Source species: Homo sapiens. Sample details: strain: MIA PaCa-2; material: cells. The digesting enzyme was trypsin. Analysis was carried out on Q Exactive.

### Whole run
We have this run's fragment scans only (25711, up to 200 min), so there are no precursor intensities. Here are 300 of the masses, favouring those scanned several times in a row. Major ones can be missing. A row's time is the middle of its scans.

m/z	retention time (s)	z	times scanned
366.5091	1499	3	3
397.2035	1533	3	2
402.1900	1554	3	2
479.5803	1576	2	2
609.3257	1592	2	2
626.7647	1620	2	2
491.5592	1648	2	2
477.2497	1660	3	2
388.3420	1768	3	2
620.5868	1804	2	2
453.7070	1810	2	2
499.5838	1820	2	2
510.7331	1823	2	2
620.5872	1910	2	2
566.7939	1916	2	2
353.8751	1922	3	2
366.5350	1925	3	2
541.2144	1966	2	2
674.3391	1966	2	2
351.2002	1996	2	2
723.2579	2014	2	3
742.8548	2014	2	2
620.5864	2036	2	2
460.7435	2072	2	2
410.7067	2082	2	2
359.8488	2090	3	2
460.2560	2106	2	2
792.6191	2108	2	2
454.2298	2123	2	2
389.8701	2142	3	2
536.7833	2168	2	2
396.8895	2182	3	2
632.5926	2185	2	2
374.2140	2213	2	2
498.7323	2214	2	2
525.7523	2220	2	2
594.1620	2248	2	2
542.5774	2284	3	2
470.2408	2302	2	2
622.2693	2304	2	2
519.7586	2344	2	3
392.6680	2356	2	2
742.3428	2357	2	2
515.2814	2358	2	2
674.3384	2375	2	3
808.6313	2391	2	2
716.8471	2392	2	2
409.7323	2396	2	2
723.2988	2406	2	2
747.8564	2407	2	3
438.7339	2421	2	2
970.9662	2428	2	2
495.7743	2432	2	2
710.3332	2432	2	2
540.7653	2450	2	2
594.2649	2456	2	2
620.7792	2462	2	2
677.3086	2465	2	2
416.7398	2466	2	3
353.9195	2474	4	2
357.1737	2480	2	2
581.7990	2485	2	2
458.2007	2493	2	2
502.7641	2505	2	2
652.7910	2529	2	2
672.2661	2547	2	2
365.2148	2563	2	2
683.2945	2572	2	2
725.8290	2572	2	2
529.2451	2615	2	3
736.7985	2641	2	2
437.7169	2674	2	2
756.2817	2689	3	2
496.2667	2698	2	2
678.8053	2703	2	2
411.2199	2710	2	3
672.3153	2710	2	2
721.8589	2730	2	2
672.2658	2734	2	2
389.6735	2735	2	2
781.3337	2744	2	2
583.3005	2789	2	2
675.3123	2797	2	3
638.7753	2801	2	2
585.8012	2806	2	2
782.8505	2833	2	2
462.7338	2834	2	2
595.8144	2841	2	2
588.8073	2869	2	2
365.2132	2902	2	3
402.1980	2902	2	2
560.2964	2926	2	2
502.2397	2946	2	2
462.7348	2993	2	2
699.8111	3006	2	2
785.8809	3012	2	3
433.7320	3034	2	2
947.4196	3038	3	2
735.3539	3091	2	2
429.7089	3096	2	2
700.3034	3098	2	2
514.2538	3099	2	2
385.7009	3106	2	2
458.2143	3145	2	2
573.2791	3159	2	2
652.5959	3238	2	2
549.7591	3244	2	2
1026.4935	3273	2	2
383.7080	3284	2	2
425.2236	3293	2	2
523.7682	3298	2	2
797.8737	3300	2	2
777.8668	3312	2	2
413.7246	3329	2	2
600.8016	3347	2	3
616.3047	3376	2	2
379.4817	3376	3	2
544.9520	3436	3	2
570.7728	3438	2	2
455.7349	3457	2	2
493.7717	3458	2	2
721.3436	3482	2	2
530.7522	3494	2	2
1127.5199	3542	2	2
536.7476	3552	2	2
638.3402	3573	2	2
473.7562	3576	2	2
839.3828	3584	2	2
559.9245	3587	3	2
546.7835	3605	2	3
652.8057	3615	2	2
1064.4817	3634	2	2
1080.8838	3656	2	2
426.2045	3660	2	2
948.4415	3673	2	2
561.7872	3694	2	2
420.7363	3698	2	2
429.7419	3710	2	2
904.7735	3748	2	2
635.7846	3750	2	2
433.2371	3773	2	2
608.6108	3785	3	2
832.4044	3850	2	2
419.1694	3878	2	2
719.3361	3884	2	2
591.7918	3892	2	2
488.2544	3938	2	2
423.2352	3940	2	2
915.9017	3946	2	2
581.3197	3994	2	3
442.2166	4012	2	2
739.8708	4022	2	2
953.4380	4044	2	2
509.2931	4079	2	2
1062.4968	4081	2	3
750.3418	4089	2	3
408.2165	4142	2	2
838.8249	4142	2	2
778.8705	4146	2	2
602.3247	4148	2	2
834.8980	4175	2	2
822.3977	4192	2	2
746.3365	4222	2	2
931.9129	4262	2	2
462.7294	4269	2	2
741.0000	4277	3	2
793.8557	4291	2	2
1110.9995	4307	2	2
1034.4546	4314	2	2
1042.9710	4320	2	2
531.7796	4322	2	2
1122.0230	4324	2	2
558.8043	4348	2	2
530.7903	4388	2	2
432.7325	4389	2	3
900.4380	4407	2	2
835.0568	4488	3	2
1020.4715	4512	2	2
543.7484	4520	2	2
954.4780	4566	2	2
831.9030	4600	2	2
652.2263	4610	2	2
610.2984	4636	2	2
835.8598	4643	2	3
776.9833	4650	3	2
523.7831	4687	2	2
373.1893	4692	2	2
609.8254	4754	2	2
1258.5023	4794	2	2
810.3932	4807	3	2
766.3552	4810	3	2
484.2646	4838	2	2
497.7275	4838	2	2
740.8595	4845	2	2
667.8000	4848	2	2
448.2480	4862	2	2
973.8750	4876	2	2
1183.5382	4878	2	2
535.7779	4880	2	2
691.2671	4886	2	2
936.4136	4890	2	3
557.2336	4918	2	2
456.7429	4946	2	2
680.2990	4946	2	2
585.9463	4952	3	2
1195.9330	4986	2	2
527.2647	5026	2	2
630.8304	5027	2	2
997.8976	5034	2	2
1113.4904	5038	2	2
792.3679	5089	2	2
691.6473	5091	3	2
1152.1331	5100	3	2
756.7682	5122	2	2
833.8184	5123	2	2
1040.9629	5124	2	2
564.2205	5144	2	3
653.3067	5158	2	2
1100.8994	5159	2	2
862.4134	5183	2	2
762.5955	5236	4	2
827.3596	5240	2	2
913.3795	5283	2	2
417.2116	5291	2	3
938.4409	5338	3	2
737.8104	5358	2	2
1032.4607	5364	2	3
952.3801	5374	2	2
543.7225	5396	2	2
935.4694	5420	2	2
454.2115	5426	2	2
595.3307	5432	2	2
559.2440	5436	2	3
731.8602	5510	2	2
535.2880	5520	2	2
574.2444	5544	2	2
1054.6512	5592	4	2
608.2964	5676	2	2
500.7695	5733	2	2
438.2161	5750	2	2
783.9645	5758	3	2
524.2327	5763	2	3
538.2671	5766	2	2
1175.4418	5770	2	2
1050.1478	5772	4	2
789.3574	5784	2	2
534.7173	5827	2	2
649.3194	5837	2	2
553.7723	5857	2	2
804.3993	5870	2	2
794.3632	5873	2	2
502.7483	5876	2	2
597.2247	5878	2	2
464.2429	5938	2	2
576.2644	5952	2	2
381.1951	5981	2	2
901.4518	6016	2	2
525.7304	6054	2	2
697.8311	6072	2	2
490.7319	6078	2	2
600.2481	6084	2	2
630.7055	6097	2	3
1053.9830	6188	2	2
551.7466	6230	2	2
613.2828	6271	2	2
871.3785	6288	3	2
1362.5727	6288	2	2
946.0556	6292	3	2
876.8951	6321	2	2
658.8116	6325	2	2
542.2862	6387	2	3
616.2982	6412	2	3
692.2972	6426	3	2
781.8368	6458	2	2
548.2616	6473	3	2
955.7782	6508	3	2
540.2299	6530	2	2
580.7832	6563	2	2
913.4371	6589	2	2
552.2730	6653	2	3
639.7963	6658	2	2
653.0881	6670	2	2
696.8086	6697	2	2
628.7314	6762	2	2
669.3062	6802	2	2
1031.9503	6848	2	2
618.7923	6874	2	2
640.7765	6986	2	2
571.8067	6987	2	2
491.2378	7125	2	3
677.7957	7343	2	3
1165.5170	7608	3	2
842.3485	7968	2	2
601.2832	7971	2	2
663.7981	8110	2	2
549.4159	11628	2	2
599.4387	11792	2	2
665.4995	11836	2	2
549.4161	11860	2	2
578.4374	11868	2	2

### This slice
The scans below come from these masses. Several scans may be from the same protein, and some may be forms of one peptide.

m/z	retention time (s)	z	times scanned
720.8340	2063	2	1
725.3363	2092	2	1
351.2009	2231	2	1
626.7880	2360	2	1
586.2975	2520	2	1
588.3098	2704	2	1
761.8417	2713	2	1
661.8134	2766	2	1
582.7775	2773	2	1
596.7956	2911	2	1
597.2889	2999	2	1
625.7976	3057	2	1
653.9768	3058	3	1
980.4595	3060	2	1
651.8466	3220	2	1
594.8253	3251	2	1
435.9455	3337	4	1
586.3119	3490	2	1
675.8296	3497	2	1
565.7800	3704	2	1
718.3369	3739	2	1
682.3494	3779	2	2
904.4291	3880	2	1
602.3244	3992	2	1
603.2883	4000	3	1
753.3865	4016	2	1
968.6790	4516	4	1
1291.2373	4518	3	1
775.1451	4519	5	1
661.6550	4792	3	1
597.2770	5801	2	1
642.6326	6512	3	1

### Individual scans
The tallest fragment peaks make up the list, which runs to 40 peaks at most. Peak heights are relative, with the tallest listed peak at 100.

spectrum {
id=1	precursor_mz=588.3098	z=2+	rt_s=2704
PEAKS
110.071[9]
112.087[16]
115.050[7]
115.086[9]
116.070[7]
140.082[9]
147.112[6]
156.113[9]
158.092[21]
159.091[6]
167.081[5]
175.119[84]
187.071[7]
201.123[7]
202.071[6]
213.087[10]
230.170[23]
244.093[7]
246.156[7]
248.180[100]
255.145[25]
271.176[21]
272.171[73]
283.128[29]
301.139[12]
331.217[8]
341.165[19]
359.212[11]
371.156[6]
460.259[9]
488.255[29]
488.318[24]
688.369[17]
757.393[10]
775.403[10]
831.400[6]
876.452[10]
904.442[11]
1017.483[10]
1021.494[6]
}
Leading candidate: [+229.1629]-EEVTSEPR (confident, 99%)
Ions assigned: 175.119 [y1], 272.171 [y2], 359.212 [b1], 488.255 [b2], 688.369 [b4], 775.403 [b5], 904.442 [b6], 158.092 [y1-NH3], 255.145 [y2-NH3], 757.393 [b5-H2O], 331.217 [a1], 460.259 [a2], 876.452 [a6], 201.123 [VT internal], 112.087 [R-NH3 immonium], 230.170 [intact tag]

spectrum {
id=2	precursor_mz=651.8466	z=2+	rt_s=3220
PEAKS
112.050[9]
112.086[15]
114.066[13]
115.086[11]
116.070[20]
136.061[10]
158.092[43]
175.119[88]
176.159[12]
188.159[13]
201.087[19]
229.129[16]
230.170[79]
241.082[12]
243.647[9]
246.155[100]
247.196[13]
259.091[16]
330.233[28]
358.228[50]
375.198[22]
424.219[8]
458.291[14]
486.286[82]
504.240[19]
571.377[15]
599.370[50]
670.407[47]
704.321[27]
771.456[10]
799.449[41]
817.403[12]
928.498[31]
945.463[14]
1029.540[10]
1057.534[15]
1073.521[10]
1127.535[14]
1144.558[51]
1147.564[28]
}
Leading candidate: [+229.1629]-QQLAEEEAR (confident, 99%)
Ions assigned: 175.119 [y1], 246.155 [y2], 375.198 [y3], 504.240 [y4], 704.321 [y6], 817.403 [y7], 945.463 [y8], 358.228 [b1], 486.286 [b2], 599.370 [b3], 670.407 [b4], 799.449 [b5], 928.498 [b6], 1057.534 [b7], 158.092 [y1-NH3], 229.129 [y2-NH3], 330.233 [a1], 458.291 [a2], 571.377 [a3], 771.456 [a5], 1029.540 [a7], 201.087 [AE internal], 241.082 [EE-H2O internal], 259.091 [EE internal], 112.086 [R-NH3 immonium], 230.170 [intact tag]

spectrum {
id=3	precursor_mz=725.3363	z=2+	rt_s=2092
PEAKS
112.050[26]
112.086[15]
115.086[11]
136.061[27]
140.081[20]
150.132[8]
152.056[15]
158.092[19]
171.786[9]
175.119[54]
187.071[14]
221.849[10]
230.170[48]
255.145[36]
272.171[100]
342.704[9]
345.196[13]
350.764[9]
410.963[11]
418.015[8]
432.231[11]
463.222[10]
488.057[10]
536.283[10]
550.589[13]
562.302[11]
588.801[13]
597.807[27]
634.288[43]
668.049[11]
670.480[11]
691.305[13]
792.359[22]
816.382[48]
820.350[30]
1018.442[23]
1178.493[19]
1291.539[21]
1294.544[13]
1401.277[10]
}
Leading candidate: [+229.1629]-SDSDGEQTEPR (confident, 99%)
Ions assigned: 175.119 [y1], 272.171 [y2], 816.382 [y7], 1018.442 [y9], 432.231 [b2], 634.288 [b4], 691.305 [b5], 820.350 [b6], 1178.493 [b9], 158.092 [y1-NH3], 255.145 [y2-NH3], 792.359 [a6], 187.071 [GE internal], 112.086 [R-NH3 immonium], 230.170 [intact tag]

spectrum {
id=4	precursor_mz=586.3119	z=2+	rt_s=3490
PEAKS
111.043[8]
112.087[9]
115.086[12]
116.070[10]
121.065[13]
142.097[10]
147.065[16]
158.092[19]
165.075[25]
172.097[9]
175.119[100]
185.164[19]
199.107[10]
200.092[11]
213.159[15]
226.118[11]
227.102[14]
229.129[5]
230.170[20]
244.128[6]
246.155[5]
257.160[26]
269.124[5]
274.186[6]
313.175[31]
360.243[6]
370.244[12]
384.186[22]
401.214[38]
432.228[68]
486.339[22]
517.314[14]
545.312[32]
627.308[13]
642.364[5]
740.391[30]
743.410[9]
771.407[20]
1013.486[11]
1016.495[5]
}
Leading candidate: [+229.1629]-SDIPEPER (confident, 99%)
Ions assigned: 175.119 [y1], 401.214 [y3], 627.308 [y5], 740.391 [y6], 432.228 [b2], 545.312 [b3], 642.364 [b4], 771.407 [b5], 158.092 [y1-NH3], 384.186 [y3-NH3], 517.314 [a3], 743.410 [a5], 199.107 [PE-CO internal], 227.102 [PE internal], 112.087 [R-NH3 immonium], 230.170 [intact tag]

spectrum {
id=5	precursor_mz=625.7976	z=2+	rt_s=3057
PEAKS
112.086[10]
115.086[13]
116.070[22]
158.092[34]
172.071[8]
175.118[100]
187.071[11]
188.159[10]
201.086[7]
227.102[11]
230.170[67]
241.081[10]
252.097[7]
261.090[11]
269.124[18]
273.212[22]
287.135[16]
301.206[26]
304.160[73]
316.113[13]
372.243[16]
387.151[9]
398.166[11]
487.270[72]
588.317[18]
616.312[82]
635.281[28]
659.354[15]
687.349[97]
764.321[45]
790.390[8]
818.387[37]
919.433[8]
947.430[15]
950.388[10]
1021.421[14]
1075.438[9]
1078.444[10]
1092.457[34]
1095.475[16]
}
Leading candidate: [+229.1629]-AADEAMEER (confident, 99%)
Ions assigned: 175.118 [y1], 304.160 [y2], 635.281 [y5], 764.321 [y6], 950.388 [y8], 301.206 [b1], 372.243 [b2], 487.270 [b3], 616.312 [b4], 687.349 [b5], 818.387 [b6], 947.430 [b7], 158.092 [y1-NH3], 287.135 [y2-NH3], 273.212 [a1], 588.317 [a4], 659.354 [a5], 790.390 [a6], 919.433 [a7], 187.071 [AD internal], 201.086 [EA internal], 261.090 [ME internal], 316.113 [ADE internal], 387.151 [ADEA internal], 112.086 [R-NH3 immonium], 230.170 [intact tag]

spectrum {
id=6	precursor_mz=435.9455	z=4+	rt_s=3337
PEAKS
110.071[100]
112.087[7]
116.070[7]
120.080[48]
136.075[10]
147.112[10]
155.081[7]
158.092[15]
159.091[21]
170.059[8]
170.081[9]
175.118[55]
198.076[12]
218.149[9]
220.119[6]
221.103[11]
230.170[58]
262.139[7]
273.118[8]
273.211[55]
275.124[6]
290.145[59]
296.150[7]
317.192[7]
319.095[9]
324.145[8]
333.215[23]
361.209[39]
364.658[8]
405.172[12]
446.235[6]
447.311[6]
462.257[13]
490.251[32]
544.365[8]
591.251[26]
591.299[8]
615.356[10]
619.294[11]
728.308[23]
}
Leading candidate: [+229.1629]-MEEEQHHWDDR (confident, 99%)
Ions assigned: 175.118 [y1], 290.145 [y2], 405.172 [y3], 591.251 [y4], 728.308 [y5], 364.658 [y5²⁺], 361.209 [b1], 490.251 [b2], 619.294 [b3], 158.092 [y1-NH3], 273.118 [y2-NH3], 333.215 [a1], 462.257 [a2], 591.299 [a3], 275.124 [HH internal], 296.150 [HW-CO internal], 324.145 [HW internal], 110.071 [H immonium], 112.087 [R-NH3 immonium], 159.091 [W immonium], 230.170 [intact tag]

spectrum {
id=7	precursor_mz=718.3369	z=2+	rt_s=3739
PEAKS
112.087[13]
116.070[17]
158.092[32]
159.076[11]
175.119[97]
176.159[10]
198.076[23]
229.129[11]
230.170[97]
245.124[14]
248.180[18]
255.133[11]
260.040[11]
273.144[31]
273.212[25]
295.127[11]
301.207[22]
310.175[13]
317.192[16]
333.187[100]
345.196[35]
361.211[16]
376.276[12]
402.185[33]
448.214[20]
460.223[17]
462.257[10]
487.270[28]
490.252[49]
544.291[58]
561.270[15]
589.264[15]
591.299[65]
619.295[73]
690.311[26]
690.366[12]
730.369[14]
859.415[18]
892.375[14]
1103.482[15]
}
Leading candidate: [+229.1629]-AQDWEEN[+0.9840]ASR (confident, 99%)
Ions assigned: 175.119 [y1], 333.187 [y3], 448.214 [y4], 892.375 [y7], 301.207 [b1], 544.291 [b3], 730.369 [b4], 859.415 [b5], 1103.482 [b7], 158.092 [y1-NH3], 245.124 [y2-NH3], 273.212 [a1], 112.087 [R-NH3 immonium], 230.170 [intact tag]

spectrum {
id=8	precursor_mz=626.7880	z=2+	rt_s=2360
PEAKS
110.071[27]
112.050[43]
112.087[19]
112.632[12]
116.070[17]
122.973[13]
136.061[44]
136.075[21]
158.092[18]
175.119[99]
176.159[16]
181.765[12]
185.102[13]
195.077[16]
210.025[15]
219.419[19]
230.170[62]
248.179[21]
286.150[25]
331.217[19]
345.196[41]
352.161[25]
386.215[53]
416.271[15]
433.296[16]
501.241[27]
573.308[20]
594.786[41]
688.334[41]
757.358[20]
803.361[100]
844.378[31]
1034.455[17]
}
Leading candidate: [+229.1629]-DVEDDM[+15.9949]QR (leaning, 80%)
Ions assigned: 175.119 [y1], 345.196 [b1], 573.308 [b3], 688.334 [b4], 803.361 [b5], 158.092 [y1-NH3], 286.150 [y2-NH3], 386.215 [y3-CH4SO], 501.241 [y4-CH4SO], 844.378 [y7-CH4SO], 416.271 [a2], 594.786 [prec-CH4SO²⁺], 112.087 [R-NH3 immonium], 230.170 [intact tag]

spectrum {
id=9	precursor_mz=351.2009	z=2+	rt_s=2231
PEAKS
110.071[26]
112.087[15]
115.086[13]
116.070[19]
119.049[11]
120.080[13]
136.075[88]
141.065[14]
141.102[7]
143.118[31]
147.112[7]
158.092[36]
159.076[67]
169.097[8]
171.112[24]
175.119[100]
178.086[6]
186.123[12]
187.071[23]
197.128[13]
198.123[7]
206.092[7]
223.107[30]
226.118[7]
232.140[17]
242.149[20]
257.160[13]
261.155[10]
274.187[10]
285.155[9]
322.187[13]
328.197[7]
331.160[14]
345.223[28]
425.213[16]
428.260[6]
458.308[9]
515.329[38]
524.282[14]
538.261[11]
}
Leading candidate: [+42.0106]-SGGLGLR (leaning, 65%)
Ions assigned: 175.119 [y1], 345.223 [y3], 458.308 [y4], 515.329 [y5], 187.071 [b2], 158.092 [y1-NH3], 328.197 [y3-NH3], 159.076 [a2], 285.155 [GGLG internal], 112.087 [R-NH3 immonium]

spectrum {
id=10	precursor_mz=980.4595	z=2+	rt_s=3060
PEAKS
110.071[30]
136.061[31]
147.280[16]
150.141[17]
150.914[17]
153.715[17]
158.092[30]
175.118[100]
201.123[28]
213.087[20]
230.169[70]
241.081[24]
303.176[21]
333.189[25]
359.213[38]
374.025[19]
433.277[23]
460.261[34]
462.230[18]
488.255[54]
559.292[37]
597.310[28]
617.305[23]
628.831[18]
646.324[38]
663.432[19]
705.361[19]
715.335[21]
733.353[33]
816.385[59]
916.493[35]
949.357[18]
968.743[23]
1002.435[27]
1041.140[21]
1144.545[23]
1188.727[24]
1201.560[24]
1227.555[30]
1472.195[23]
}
Leading candidate: [+229.1629]-EEASSPGAGEGPAEEGTR (confident, 99%)
Ions assigned: 175.118 [y1], 333.189 [y3], 462.230 [y4], 816.385 [y8], 1002.435 [y10], 1227.555 [y13], 359.213 [b1], 488.255 [b2], 559.292 [b3], 646.324 [b4], 733.353 [b5], 1144.545 [b10], 1201.560 [b11], 158.092 [y1-NH3], 715.335 [b5-H2O], 460.261 [a2], 705.361 [a5], 230.169 [intact tag]

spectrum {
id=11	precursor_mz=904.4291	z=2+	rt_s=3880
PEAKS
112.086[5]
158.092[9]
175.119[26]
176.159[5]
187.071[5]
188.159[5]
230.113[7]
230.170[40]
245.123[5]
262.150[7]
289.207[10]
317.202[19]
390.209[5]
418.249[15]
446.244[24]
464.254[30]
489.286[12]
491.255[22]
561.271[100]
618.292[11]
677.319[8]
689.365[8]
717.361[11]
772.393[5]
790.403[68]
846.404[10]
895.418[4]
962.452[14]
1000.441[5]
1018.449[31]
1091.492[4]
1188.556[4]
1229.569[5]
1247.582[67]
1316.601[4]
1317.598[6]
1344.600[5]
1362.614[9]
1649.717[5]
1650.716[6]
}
Leading candidate: [+229.1629]-SEDGVEGDLGETQSR (confident, 99%)
Ions assigned: 175.119 [y1], 262.150 [y2], 390.209 [y3], 491.255 [y4], 677.319 [y6], 790.403 [y7], 962.452 [y9], 1091.492 [y10], 1247.582 [y12], 1362.614 [y13], 317.202 [b1], 446.244 [b2], 561.271 [b3], 618.292 [b4], 717.361 [b5], 846.404 [b6], 1018.449 [b8], 1188.556 [b10], 1317.598 [b11], 158.092 [y1-NH3], 245.123 [y2-NH3], 772.393 [y7-H2O], 1229.569 [y12-H2O], 1344.600 [y13-H2O], 1000.441 [b8-H2O], 289.207 [a1], 418.249 [a2], 689.365 [a5], 895.418 [prec-H2O²⁺], 187.071 [EG internal], 230.113 [TQ internal], 112.086 [R-NH3 immonium], 230.170 [intact tag]

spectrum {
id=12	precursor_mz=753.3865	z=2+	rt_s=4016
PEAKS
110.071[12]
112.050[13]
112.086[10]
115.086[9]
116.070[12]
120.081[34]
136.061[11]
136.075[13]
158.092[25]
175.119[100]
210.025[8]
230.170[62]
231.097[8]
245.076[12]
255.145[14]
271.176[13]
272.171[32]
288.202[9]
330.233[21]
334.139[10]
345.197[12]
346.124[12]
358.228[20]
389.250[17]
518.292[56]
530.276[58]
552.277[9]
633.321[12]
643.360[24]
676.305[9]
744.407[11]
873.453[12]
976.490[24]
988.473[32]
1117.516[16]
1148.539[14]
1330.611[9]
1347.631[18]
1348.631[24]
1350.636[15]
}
Leading candidate: [+229.1629]-QGDITEDETIR (confident, 99%)
Ions assigned: 175.119 [y1], 288.202 [y2], 389.250 [y3], 518.292 [y4], 633.321 [y5], 976.490 [y8], 1148.539 [y10], 358.228 [b1], 530.276 [b3], 643.360 [b4], 744.407 [b5], 873.453 [b6], 988.473 [b7], 1117.516 [b8], 158.092 [y1-NH3], 271.176 [y2-NH3], 330.233 [a1], 231.097 [TE internal], 245.076 [ED internal], 346.124 [TED internal], 112.086 [R-NH3 immonium], 230.170 [intact tag]

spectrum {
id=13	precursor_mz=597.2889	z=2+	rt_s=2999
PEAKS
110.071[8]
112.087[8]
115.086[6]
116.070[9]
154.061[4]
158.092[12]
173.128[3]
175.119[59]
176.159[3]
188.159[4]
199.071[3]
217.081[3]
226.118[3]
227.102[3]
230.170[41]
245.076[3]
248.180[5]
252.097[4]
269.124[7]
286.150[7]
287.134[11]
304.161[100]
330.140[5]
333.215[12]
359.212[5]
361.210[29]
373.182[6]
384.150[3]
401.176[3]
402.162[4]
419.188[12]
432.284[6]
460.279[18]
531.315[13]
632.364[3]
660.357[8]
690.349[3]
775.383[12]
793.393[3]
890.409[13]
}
Leading candidate: [+229.1629]-MVAEDN[+0.9840]ER (confident, 99%)
Ions assigned: 175.119 [y1], 304.161 [y2], 419.188 [y3], 361.210 [b1], 460.279 [b2], 531.315 [b3], 660.357 [b4], 775.383 [b5], 890.409 [b6], 158.092 [y1-NH3], 286.150 [y2-H2O], 287.134 [y2-NH3], 401.176 [y3-H2O], 402.162 [y3-NH3], 333.215 [a1], 432.284 [a2], 632.364 [a4], 217.081 [ED-CO internal], 245.076 [ED internal], 112.087 [R-NH3 immonium], 230.170 [intact tag]

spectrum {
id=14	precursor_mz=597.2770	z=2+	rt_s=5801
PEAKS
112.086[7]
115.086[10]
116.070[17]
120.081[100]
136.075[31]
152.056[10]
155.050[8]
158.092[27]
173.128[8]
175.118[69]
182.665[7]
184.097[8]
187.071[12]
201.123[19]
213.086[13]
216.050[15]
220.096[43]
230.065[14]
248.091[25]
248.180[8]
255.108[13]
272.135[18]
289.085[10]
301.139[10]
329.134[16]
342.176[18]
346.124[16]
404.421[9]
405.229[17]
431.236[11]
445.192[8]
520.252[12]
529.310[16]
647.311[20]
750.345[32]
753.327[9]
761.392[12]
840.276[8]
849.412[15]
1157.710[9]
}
Leading candidate: unidentified

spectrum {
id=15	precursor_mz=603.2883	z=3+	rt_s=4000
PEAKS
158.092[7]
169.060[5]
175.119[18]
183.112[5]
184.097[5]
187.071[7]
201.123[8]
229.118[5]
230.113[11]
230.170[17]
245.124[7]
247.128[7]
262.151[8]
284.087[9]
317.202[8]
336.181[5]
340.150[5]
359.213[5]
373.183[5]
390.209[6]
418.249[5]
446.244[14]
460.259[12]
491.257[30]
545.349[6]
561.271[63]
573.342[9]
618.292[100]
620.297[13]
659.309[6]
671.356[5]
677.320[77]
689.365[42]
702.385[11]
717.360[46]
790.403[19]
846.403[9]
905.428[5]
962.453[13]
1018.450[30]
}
Same neutral mass as scan 11, in a different charge state, but 2 min later. Shared peaks include that scan's b8, y1, y2, y3, y4, y6, y7 and y9.
Leading candidate: [+229.1629]-SEDGVEGDLGETQSR (confident, 99%)
Ions assigned: 175.119 [y1], 262.151 [y2], 390.209 [y3], 491.257 [y4], 620.297 [y5], 677.320 [y6], 790.403 [y7], 905.428 [y8], 962.453 [y9], 317.202 [b1], 446.244 [b2], 561.271 [b3], 618.292 [b4], 717.360 [b5], 846.403 [b6], 1018.450 [b8], 158.092 [y1-NH3], 245.124 [y2-NH3], 373.183 [y3-NH3], 659.309 [y6-H2O], 418.249 [a2], 689.365 [a5], 169.060 [EG-H2O internal], 187.071 [EG internal], 201.123 [VE-CO internal], 229.118 [VE internal], 230.113 [TQ internal], 230.170 [intact tag]

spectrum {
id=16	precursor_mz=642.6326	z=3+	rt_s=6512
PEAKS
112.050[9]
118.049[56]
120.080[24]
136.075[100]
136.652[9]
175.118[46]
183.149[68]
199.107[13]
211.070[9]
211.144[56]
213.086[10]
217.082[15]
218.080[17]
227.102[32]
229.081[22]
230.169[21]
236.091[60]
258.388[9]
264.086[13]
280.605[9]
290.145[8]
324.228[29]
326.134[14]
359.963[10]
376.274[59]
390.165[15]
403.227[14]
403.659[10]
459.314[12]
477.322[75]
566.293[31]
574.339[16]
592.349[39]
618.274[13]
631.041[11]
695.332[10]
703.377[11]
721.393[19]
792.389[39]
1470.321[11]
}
Leading candidate: no reliable match

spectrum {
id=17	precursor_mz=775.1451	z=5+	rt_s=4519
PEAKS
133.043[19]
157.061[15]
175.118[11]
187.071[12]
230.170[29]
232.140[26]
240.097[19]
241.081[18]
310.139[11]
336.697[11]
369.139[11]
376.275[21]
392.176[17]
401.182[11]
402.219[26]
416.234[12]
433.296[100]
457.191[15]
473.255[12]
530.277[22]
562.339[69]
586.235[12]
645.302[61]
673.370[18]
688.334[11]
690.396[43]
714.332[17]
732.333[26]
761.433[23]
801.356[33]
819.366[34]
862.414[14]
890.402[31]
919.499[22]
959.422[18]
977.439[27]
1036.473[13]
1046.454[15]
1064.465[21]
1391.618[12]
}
Leading candidate: [+229.1629]-EGGGDSSASSPTEEEQEQGEIGAC[+57.0215]SDEGTAQEGK[+229.1629] (fairly confident, 90%)
Ions assigned: 376.275 [y1], 433.296 [y2], 562.339 [y3], 690.396 [y4], 761.433 [y5], 919.499 [y7], 416.234 [b2], 473.255 [b3], 530.277 [b4], 645.302 [b5], 732.333 [b6], 819.366 [b7], 890.402 [b8], 977.439 [b9], 1064.465 [b10], 1391.618 [b13], 673.370 [y4-NH3], 336.697 [y4-H2O²⁺], 801.356 [b7-H2O], 959.422 [b9-H2O], 1046.454 [b10-H2O], 1036.473 [a10], 187.071 [GE internal], 457.191 [PTEE internal], 586.235 [PTEEE internal], 133.043 [C(cam) immonium], 230.170 [intact tag]

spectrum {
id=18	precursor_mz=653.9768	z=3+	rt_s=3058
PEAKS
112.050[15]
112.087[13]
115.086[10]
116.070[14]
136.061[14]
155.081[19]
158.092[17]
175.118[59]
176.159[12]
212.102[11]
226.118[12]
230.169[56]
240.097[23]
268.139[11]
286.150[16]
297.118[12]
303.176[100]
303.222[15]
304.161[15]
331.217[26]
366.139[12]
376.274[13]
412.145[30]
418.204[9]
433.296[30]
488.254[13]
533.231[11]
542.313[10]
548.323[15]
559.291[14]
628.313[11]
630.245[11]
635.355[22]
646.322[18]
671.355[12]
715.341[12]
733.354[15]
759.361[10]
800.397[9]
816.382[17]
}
The same neutral mass as scan 10, in a different charge state and at about the same time. Recurring here: that scan's b2, b3, b4, b5, y1 and y8.
Leading candidate: [+229.1629]-EEASSPGAGEGPAEEGTR (fairly confident, 90%)
Ions assigned: 175.118 [y1], 759.361 [y7], 816.382 [y8], 488.254 [b2], 559.291 [b3], 646.322 [b4], 733.354 [b5], 158.092 [y1-NH3], 628.313 [b4-H2O], 715.341 [b5-H2O], 331.217 [a1], 226.118 [PGA internal], 112.087 [R-NH3 immonium], 230.169 [intact tag]

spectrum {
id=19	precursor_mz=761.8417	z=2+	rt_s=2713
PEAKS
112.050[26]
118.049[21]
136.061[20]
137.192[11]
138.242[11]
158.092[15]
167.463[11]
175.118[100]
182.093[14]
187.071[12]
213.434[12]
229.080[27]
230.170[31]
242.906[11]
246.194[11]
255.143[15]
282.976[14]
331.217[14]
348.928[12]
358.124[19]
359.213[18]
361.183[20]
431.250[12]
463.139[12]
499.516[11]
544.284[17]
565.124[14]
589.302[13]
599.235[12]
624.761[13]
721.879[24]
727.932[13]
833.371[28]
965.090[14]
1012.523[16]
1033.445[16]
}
Leading candidate: [+229.1629]-ETEDEEAEADR (leaning, 65%)
Ions assigned: 175.118 [y1], 361.183 [y3], 359.213 [b1], 589.302 [b3], 833.371 [b5], 1033.445 [b7], 158.092 [y1-NH3], 331.217 [a1], 230.170 [intact tag]

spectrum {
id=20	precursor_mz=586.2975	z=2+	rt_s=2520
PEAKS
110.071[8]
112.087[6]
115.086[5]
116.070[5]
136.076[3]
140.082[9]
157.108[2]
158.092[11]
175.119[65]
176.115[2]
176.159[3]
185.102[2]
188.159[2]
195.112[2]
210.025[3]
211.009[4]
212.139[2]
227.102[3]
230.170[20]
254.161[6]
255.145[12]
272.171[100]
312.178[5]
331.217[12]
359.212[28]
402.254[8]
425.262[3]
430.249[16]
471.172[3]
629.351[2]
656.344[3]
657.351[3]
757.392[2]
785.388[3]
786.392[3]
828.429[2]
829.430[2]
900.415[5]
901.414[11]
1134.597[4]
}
Leading candidate: [+229.1629]-EAPEEDPR (leaning, 75%)
Ions assigned: 175.119 [y1], 272.171 [y2], 359.212 [b1], 430.249 [b2], 656.344 [b4], 785.388 [b5], 900.415 [b6], 157.108 [y1-H2O], 158.092 [y1-NH3], 254.161 [y2-H2O], 255.145 [y2-NH3], 331.217 [a1], 402.254 [a2], 757.392 [a5], 227.102 [PE internal], 471.172 [PEED internal], 112.087 [R-NH3 immonium], 230.170 [intact tag]

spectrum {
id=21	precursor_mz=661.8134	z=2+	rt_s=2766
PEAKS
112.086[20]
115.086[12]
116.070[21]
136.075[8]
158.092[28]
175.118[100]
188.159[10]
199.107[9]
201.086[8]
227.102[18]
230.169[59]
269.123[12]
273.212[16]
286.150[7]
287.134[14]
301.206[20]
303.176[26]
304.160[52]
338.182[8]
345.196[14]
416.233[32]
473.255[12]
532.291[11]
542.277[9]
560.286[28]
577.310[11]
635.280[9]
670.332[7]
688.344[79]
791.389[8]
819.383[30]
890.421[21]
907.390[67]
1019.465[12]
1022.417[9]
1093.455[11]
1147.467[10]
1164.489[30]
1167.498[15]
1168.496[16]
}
Leading candidate: [+229.1629]-ADGSQMAEER (confident, 99%)
Ions assigned: 175.118 [y1], 304.160 [y2], 635.280 [y5], 907.390 [y8], 1022.417 [y9], 301.206 [b1], 416.233 [b2], 473.255 [b3], 560.286 [b4], 688.344 [b5], 819.383 [b6], 890.421 [b7], 1019.465 [b8], 158.092 [y1-NH3], 286.150 [y2-H2O], 287.134 [y2-NH3], 542.277 [b4-H2O], 670.332 [b5-H2O], 273.212 [a1], 532.291 [a4], 791.389 [a6], 201.086 [AE internal], 112.086 [R-NH3 immonium], 230.169 [intact tag]

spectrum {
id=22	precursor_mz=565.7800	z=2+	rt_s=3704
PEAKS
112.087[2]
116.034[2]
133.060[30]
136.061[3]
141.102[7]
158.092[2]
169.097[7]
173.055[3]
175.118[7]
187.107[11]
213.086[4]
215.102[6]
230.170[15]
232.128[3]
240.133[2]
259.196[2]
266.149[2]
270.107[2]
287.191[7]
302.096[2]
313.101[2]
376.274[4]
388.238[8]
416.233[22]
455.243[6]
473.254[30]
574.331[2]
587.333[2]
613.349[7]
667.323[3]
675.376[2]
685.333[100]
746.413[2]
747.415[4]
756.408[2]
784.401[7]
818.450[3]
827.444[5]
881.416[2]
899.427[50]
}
Leading candidate: [+229.1629]-GEGPDVDVN (confident, 99%)
Ions assigned: 133.060 [y1], 232.128 [y2], 287.191 [b1], 416.233 [b2], 473.254 [b3], 685.333 [b5], 784.401 [b6], 899.427 [b7], 116.034 [y1-NH3], 215.102 [y2-NH3], 455.243 [b3-H2O], 667.323 [b5-H2O], 881.416 [b7-H2O], 259.196 [a1], 388.238 [a2], 756.408 [a6], 213.086 [PD internal], 270.107 [GPD internal], 230.170 [intact tag]

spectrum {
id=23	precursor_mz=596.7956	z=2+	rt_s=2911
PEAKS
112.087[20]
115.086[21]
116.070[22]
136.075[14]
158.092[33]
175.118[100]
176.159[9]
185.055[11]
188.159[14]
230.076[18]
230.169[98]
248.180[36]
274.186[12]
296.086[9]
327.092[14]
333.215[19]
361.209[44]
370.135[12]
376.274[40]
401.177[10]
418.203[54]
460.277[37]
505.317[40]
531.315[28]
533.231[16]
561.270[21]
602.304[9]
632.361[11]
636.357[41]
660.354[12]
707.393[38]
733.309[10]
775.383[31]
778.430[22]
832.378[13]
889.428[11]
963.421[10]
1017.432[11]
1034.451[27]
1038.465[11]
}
Against scan 13, the neutral mass is about 0.99 Da lighter. Recurring here: scan 13's b1, b2, b3, b4, b5 and y1. Moved by the same mass: that scan's b6 to 889.428, y3 to 418.203.
Leading candidate: [+229.1629]-MVAEDNER (confident, 99%)
Ions assigned: 175.118 [y1], 418.203 [y3], 533.231 [y4], 733.309 [y6], 832.378 [y7], 361.209 [b1], 460.277 [b2], 531.315 [b3], 660.354 [b4], 775.383 [b5], 889.428 [b6], 158.092 [y1-NH3], 401.177 [y3-NH3], 333.215 [a1], 632.361 [a4], 230.076 [DN internal], 112.087 [R-NH3 immonium], 230.169 [intact tag]

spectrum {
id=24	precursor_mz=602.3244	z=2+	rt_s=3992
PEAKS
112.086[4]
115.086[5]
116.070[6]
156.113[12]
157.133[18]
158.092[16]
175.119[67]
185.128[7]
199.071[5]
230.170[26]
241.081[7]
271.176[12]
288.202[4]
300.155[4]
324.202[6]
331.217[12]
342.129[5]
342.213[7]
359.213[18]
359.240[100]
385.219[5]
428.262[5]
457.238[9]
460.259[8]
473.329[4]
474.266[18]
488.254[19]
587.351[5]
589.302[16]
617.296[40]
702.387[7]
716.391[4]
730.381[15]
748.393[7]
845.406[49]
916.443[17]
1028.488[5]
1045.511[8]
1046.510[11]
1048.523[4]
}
Leading candidate: [+229.1629]-EEELN[+0.9840]AIR (confident, 99%)
Ions assigned: 175.119 [y1], 288.202 [y2], 359.240 [y3], 474.266 [y4], 587.351 [y5], 716.391 [y6], 359.213 [b1], 488.254 [b2], 617.296 [b3], 730.381 [b4], 845.406 [b5], 916.443 [b6], 158.092 [y1-NH3], 271.176 [y2-NH3], 342.213 [y3-NH3], 457.238 [y4-NH3], 331.217 [a1], 460.259 [a2], 589.302 [a3], 702.387 [a4], 157.133 [AI-CO internal], 185.128 [AI internal], 300.155 [LN[+0.9840]A internal], 112.086 [R-NH3 immonium], 230.170 [intact tag]

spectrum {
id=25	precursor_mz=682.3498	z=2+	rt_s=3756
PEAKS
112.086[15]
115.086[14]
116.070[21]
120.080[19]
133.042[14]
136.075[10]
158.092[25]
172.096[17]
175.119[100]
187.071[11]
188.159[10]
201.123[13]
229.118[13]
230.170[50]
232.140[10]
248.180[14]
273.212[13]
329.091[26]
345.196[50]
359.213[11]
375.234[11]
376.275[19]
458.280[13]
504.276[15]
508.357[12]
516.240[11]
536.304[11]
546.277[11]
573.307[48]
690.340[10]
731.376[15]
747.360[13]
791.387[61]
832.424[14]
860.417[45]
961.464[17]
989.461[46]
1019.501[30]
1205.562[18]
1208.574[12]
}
Leading candidate: [+229.1629]-DLDTGEEVTR (confident, 99%)
Ions assigned: 175.119 [y1], 375.234 [y3], 504.276 [y4], 690.340 [y6], 791.387 [y7], 1019.501 [y9], 345.196 [b1], 458.280 [b2], 573.307 [b3], 731.376 [b5], 860.417 [b6], 989.461 [b7], 158.092 [y1-NH3], 832.424 [a6], 961.464 [a7], 187.071 [GE internal], 201.123 [VT internal], 229.118 [LD internal], 112.086 [R-NH3 immonium], 230.170 [intact tag]

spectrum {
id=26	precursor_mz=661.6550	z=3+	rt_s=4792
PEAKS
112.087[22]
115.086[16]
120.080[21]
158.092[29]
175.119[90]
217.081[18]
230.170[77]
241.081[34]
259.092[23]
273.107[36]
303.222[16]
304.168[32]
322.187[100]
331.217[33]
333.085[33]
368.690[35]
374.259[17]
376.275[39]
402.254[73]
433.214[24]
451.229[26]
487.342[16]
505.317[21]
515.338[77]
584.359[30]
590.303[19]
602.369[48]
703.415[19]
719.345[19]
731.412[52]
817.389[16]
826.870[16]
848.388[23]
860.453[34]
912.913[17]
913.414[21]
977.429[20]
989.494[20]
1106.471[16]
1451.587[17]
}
Leading candidate: [+229.1629]-TALSEEEEEEREFR (confident, 99%)
Ions assigned: 175.119 [y1], 322.187 [y2], 451.229 [y3], 304.168 [y4²⁺], 368.690 [y5²⁺], 433.214 [y6²⁺], 826.870 [y13²⁺], 331.217 [b1], 402.254 [b2], 515.338 [b3], 602.369 [b4], 731.412 [b5], 860.453 [b6], 989.494 [b7], 158.092 [y1-NH3], 590.303 [y4-NH3], 719.345 [y5-NH3], 848.388 [y6-NH3], 977.429 [y7-NH3], 1106.471 [y8-NH3], 1451.587 [y11-NH3], 584.359 [b4-H2O], 303.222 [a1], 374.259 [a2], 487.342 [a3], 703.415 [a5], 217.081 [SE internal], 241.081 [EE-H2O internal], 259.092 [EE internal], 112.087 [R-NH3 immonium], 120.080 [F immonium], 230.170 [intact tag]

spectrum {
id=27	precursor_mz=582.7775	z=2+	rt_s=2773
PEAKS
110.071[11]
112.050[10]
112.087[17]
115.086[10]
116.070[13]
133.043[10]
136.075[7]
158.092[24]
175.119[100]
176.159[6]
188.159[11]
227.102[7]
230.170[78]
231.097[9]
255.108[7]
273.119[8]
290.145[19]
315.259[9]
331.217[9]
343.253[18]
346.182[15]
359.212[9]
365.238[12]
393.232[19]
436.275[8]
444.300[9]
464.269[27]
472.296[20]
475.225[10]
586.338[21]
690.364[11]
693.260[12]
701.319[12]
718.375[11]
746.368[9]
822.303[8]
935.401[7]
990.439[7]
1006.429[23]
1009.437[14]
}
Leading candidate: [+229.1629]-LENC[+57.0215]EDR (confident, 99%)
Ions assigned: 175.119 [y1], 290.145 [y2], 693.260 [y5], 822.303 [y6], 343.253 [b1], 472.296 [b2], 586.338 [b3], 746.368 [b4], 990.439 [b6], 158.092 [y1-NH3], 273.119 [y2-NH3], 315.259 [a1], 444.300 [a2], 718.375 [a4], 112.087 [R-NH3 immonium], 133.043 [C(cam) immonium], 230.170 [intact tag]

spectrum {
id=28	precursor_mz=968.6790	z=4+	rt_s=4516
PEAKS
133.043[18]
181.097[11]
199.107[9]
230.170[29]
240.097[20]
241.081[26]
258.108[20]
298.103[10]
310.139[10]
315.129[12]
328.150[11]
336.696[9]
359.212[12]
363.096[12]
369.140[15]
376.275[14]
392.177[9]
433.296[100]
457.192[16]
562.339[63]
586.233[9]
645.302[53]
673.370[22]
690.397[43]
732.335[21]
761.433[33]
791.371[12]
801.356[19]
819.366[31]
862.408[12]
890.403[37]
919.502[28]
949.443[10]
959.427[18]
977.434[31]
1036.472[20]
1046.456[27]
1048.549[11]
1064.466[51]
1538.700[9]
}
The same neutral mass as scan 17, in a different charge state and at about the same time. Recurring here: scan 17's b9, b10, y1, y2, y3, y4, y5 and y7.
Leading candidate: [+229.1629]-EGGGDSSASSPTEEEQEQGEIGAC[+57.0215]SDEGTAQEGK[+229.1629] (fairly confident, 90%)
Ions assigned: 376.275 [y1], 433.296 [y2], 562.339 [y3], 690.397 [y4], 761.433 [y5], 919.502 [y7], 1048.549 [y8], 1538.700 [y13], 359.212 [b1], 645.302 [b5], 732.335 [b6], 819.366 [b7], 890.403 [b8], 977.434 [b9], 1064.466 [b10], 673.370 [y4-NH3], 336.696 [y4-H2O²⁺], 801.356 [b7-H2O], 959.427 [b9-H2O], 1046.456 [b10-H2O], 791.371 [a7], 862.408 [a8], 949.443 [a9], 1036.472 [a10], 181.097 [PT-H2O internal], 199.107 [PT internal], 240.097 [EQ-H2O internal], 258.108 [EQ internal], 310.139 [PTE-H2O internal], 315.129 [EQG internal], 328.150 [PTE internal], 363.096 [C[+57.0215]SD internal], 457.192 [PTEE internal], 586.233 [PTEEE internal], 133.043 [C(cam) immonium], 230.170 [intact tag]

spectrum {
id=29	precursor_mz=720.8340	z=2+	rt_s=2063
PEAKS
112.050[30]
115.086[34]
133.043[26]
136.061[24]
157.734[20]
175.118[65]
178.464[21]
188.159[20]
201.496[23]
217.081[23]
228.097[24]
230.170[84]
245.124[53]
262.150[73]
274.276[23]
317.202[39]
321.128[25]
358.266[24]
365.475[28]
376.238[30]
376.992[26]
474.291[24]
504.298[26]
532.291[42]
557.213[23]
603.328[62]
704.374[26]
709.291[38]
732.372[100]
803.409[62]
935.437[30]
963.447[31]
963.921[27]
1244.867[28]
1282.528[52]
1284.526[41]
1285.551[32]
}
Leading candidate: [+229.1629]-SSQAEAC[+57.0215]SESR (confident, 99%)
Ions assigned: 175.118 [y1], 262.150 [y2], 709.291 [y6], 317.202 [b1], 532.291 [b3], 603.328 [b4], 732.372 [b5], 803.409 [b6], 963.447 [b7], 245.124 [y2-NH3], 376.238 [a2], 504.298 [a3], 704.374 [a5], 935.437 [a7], 217.081 [SE internal], 133.043 [C(cam) immonium], 230.170 [intact tag]

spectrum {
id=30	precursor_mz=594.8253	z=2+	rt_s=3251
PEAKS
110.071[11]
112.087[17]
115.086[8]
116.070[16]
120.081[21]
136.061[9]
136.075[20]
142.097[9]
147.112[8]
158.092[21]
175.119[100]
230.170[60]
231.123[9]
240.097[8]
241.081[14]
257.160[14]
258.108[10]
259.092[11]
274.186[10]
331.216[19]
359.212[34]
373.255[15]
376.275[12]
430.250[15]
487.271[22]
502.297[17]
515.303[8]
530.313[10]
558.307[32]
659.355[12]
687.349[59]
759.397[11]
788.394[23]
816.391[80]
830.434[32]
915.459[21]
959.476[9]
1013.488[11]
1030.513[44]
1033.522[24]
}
Leading candidate: [+229.1629]-EAGAEEVVR (confident, 99%)
Ions assigned: 175.119 [y1], 274.186 [y2], 373.255 [y3], 502.297 [y4], 759.397 [y7], 830.434 [y8], 359.212 [b1], 430.250 [b2], 487.271 [b3], 558.307 [b4], 687.349 [b5], 816.391 [b6], 915.459 [b7], 158.092 [y1-NH3], 257.160 [y2-NH3], 331.216 [a1], 530.313 [a4], 659.355 [a5], 788.394 [a6], 240.097 [GAE-H2O internal], 241.081 [EE-H2O internal], 258.108 [GAE internal], 259.092 [EE internal], 112.087 [R-NH3 immonium], 230.170 [intact tag]

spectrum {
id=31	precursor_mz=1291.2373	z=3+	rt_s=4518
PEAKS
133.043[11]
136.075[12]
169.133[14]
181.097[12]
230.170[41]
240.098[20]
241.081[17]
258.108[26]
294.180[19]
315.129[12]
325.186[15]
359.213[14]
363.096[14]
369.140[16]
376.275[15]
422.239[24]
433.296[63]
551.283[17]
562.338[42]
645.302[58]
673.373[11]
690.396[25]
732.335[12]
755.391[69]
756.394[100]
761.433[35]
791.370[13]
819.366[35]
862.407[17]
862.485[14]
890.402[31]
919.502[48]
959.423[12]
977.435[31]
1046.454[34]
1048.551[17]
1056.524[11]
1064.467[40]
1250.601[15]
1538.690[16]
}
Same neutral mass as scan 17, at another charge and at about the same time. Recurring here: that scan's b9, b10, y1, y2, y3, y4, y5 and y7.
Leading candidate: [+229.1629]-EGGGDSSASSPTEEEQEQGEIGAC[+57.0215]SDEGTAQEGK[+229.1629] (confident, 99%)
Ions assigned: 376.275 [y1], 433.296 [y2], 562.338 [y3], 690.396 [y4], 761.433 [y5], 862.485 [y6], 919.502 [y7], 1048.551 [y8], 1250.601 [y10], 1538.690 [y13], 359.213 [b1], 645.302 [b5], 732.335 [b6], 819.366 [b7], 890.402 [b8], 977.435 [b9], 1064.467 [b10], 673.373 [y4-NH3], 959.423 [b9-H2O], 1046.454 [b10-H2O], 791.370 [a7], 862.407 [a8], 240.098 [EQ-H2O internal], 258.108 [EQ internal], 315.129 [EQG internal], 363.096 [C[+57.0215]SD internal], 133.043 [C(cam) immonium], 230.170 [intact tag]

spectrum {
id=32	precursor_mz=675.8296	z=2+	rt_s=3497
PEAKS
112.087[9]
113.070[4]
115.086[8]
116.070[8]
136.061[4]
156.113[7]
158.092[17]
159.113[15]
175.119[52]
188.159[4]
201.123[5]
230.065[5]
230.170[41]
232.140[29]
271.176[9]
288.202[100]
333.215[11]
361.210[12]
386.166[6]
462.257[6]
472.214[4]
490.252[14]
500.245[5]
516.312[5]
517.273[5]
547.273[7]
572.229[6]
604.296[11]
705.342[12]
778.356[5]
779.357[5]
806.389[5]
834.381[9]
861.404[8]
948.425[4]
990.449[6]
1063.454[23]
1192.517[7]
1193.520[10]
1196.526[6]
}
Leading candidate: [+229.1629]-MEGGTENDLR (confident, 99%)
Ions assigned: 175.119 [y1], 288.202 [y2], 517.273 [y4], 861.404 [y8], 990.449 [y9], 361.210 [b1], 490.252 [b2], 547.273 [b3], 604.296 [b4], 705.342 [b5], 834.381 [b6], 948.425 [b7], 1063.454 [b8], 158.092 [y1-NH3], 271.176 [y2-NH3], 500.245 [y4-NH3], 333.215 [a1], 462.257 [a2], 806.389 [a6], 112.087 [R-NH3 immonium], 230.170 [intact tag]

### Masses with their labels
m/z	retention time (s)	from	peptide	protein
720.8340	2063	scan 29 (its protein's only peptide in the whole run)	[+229.1629]-SSQAEAC[+57.0215]SESR	DTL (rests on one peptide)
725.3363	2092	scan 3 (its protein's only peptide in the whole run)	[+229.1629]-SDSDGEQTEPR	ATG2B (rests on one peptide)
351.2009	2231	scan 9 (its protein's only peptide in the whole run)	[+42.0106]-SGGLGLR (uncertain)	RAPGEF1, if the peptide is right (rests on one peptide)
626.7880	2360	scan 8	[+229.1629]-DVEDDM[+15.9949]QR (uncertain)	NAA35, if the peptide is right
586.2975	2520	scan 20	[+229.1629]-EAPEEDPR (uncertain)	RBM12B, if the peptide is right
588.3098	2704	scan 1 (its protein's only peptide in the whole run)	[+229.1629]-EEVTSEPR	N4BP2L2 (rests on one peptide)
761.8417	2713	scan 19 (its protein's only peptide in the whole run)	[+229.1629]-ETEDEEAEADR (uncertain)	APOBR, if the peptide is right (rests on one peptide)
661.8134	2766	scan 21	[+229.1629]-ADGSQMAEER	NAA35
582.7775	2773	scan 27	[+229.1629]-LENC[+57.0215]EDR	DST
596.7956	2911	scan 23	[+229.1629]-MVAEDNER	DST
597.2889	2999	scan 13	[+229.1629]-MVAEDN[+0.9840]ER	DST
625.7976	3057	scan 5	[+229.1629]-AADEAMEER	TRMT1
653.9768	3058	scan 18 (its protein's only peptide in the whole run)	[+229.1629]-EEASSPGAGEGPAEEGTR	FAM83H (rests on one peptide)
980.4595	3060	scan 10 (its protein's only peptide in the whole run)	[+229.1629]-EEASSPGAGEGPAEEGTR	FAM83H (rests on one peptide)
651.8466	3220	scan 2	[+229.1629]-QQLAEEEAR	INF2
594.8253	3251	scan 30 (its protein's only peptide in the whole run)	[+229.1629]-EAGAEEVVR	JADE2 (rests on one peptide)
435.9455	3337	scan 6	[+229.1629]-MEEEQHHWDDR	ZFR
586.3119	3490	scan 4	[+229.1629]-SDIPEPER	THOC2
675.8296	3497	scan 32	[+229.1629]-MEGGTENDLR	SRRT
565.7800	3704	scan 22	[+229.1629]-GEGPDVDVN	AHNAK
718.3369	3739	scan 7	[+229.1629]-AQDWEEN[+0.9840]ASR	MDN1
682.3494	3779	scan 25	[+229.1629]-DLDTGEEVTR	TTLL12
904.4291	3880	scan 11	[+229.1629]-SEDGVEGDLGETQSR	AHNAK
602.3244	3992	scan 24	[+229.1629]-EEELN[+0.9840]AIR	KTN1
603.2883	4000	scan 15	[+229.1629]-SEDGVEGDLGETQSR	AHNAK
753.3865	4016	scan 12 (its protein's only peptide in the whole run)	[+229.1629]-QGDITEDETIR	VPS36 (rests on one peptide)
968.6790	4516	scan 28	[+229.1629]-EGGGDSSASSPTEEEQEQGEIGAC[+57.0215]SDEGTAQEGK[+229.1629]	MARCKSL1
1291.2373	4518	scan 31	[+229.1629]-EGGGDSSASSPTEEEQEQGEIGAC[+57.0215]SDEGTAQEGK[+229.1629]	MARCKSL1
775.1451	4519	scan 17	[+229.1629]-EGGGDSSASSPTEEEQEQGEIGAC[+57.0215]SDEGTAQEGK[+229.1629]	MARCKSL1
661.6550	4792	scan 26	[+229.1629]-TALSEEEEEEREFR	MDN1
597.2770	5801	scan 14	unknown	-
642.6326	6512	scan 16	unknown	-

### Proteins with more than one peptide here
- Scans 7 and 26: 2 peptides of Midasin (MDN1, Q9NU22). These scans cover residues 3562-3575 and 3784-3793 of its 5596 residues.
- Scans 11, 15 and 22: 2 peptides of Neuroblast differentiation-associated protein AHNAK (AHNAK, Q09666). These scans cover residues 135-149 and 2781-2789 of its 5890 residues.
- Scans 13, 23 and 27: 2 peptides of Dystonin (DST, Q03001). These scans cover residues 1079-1085 and 5801-5808 of its 7570 residues.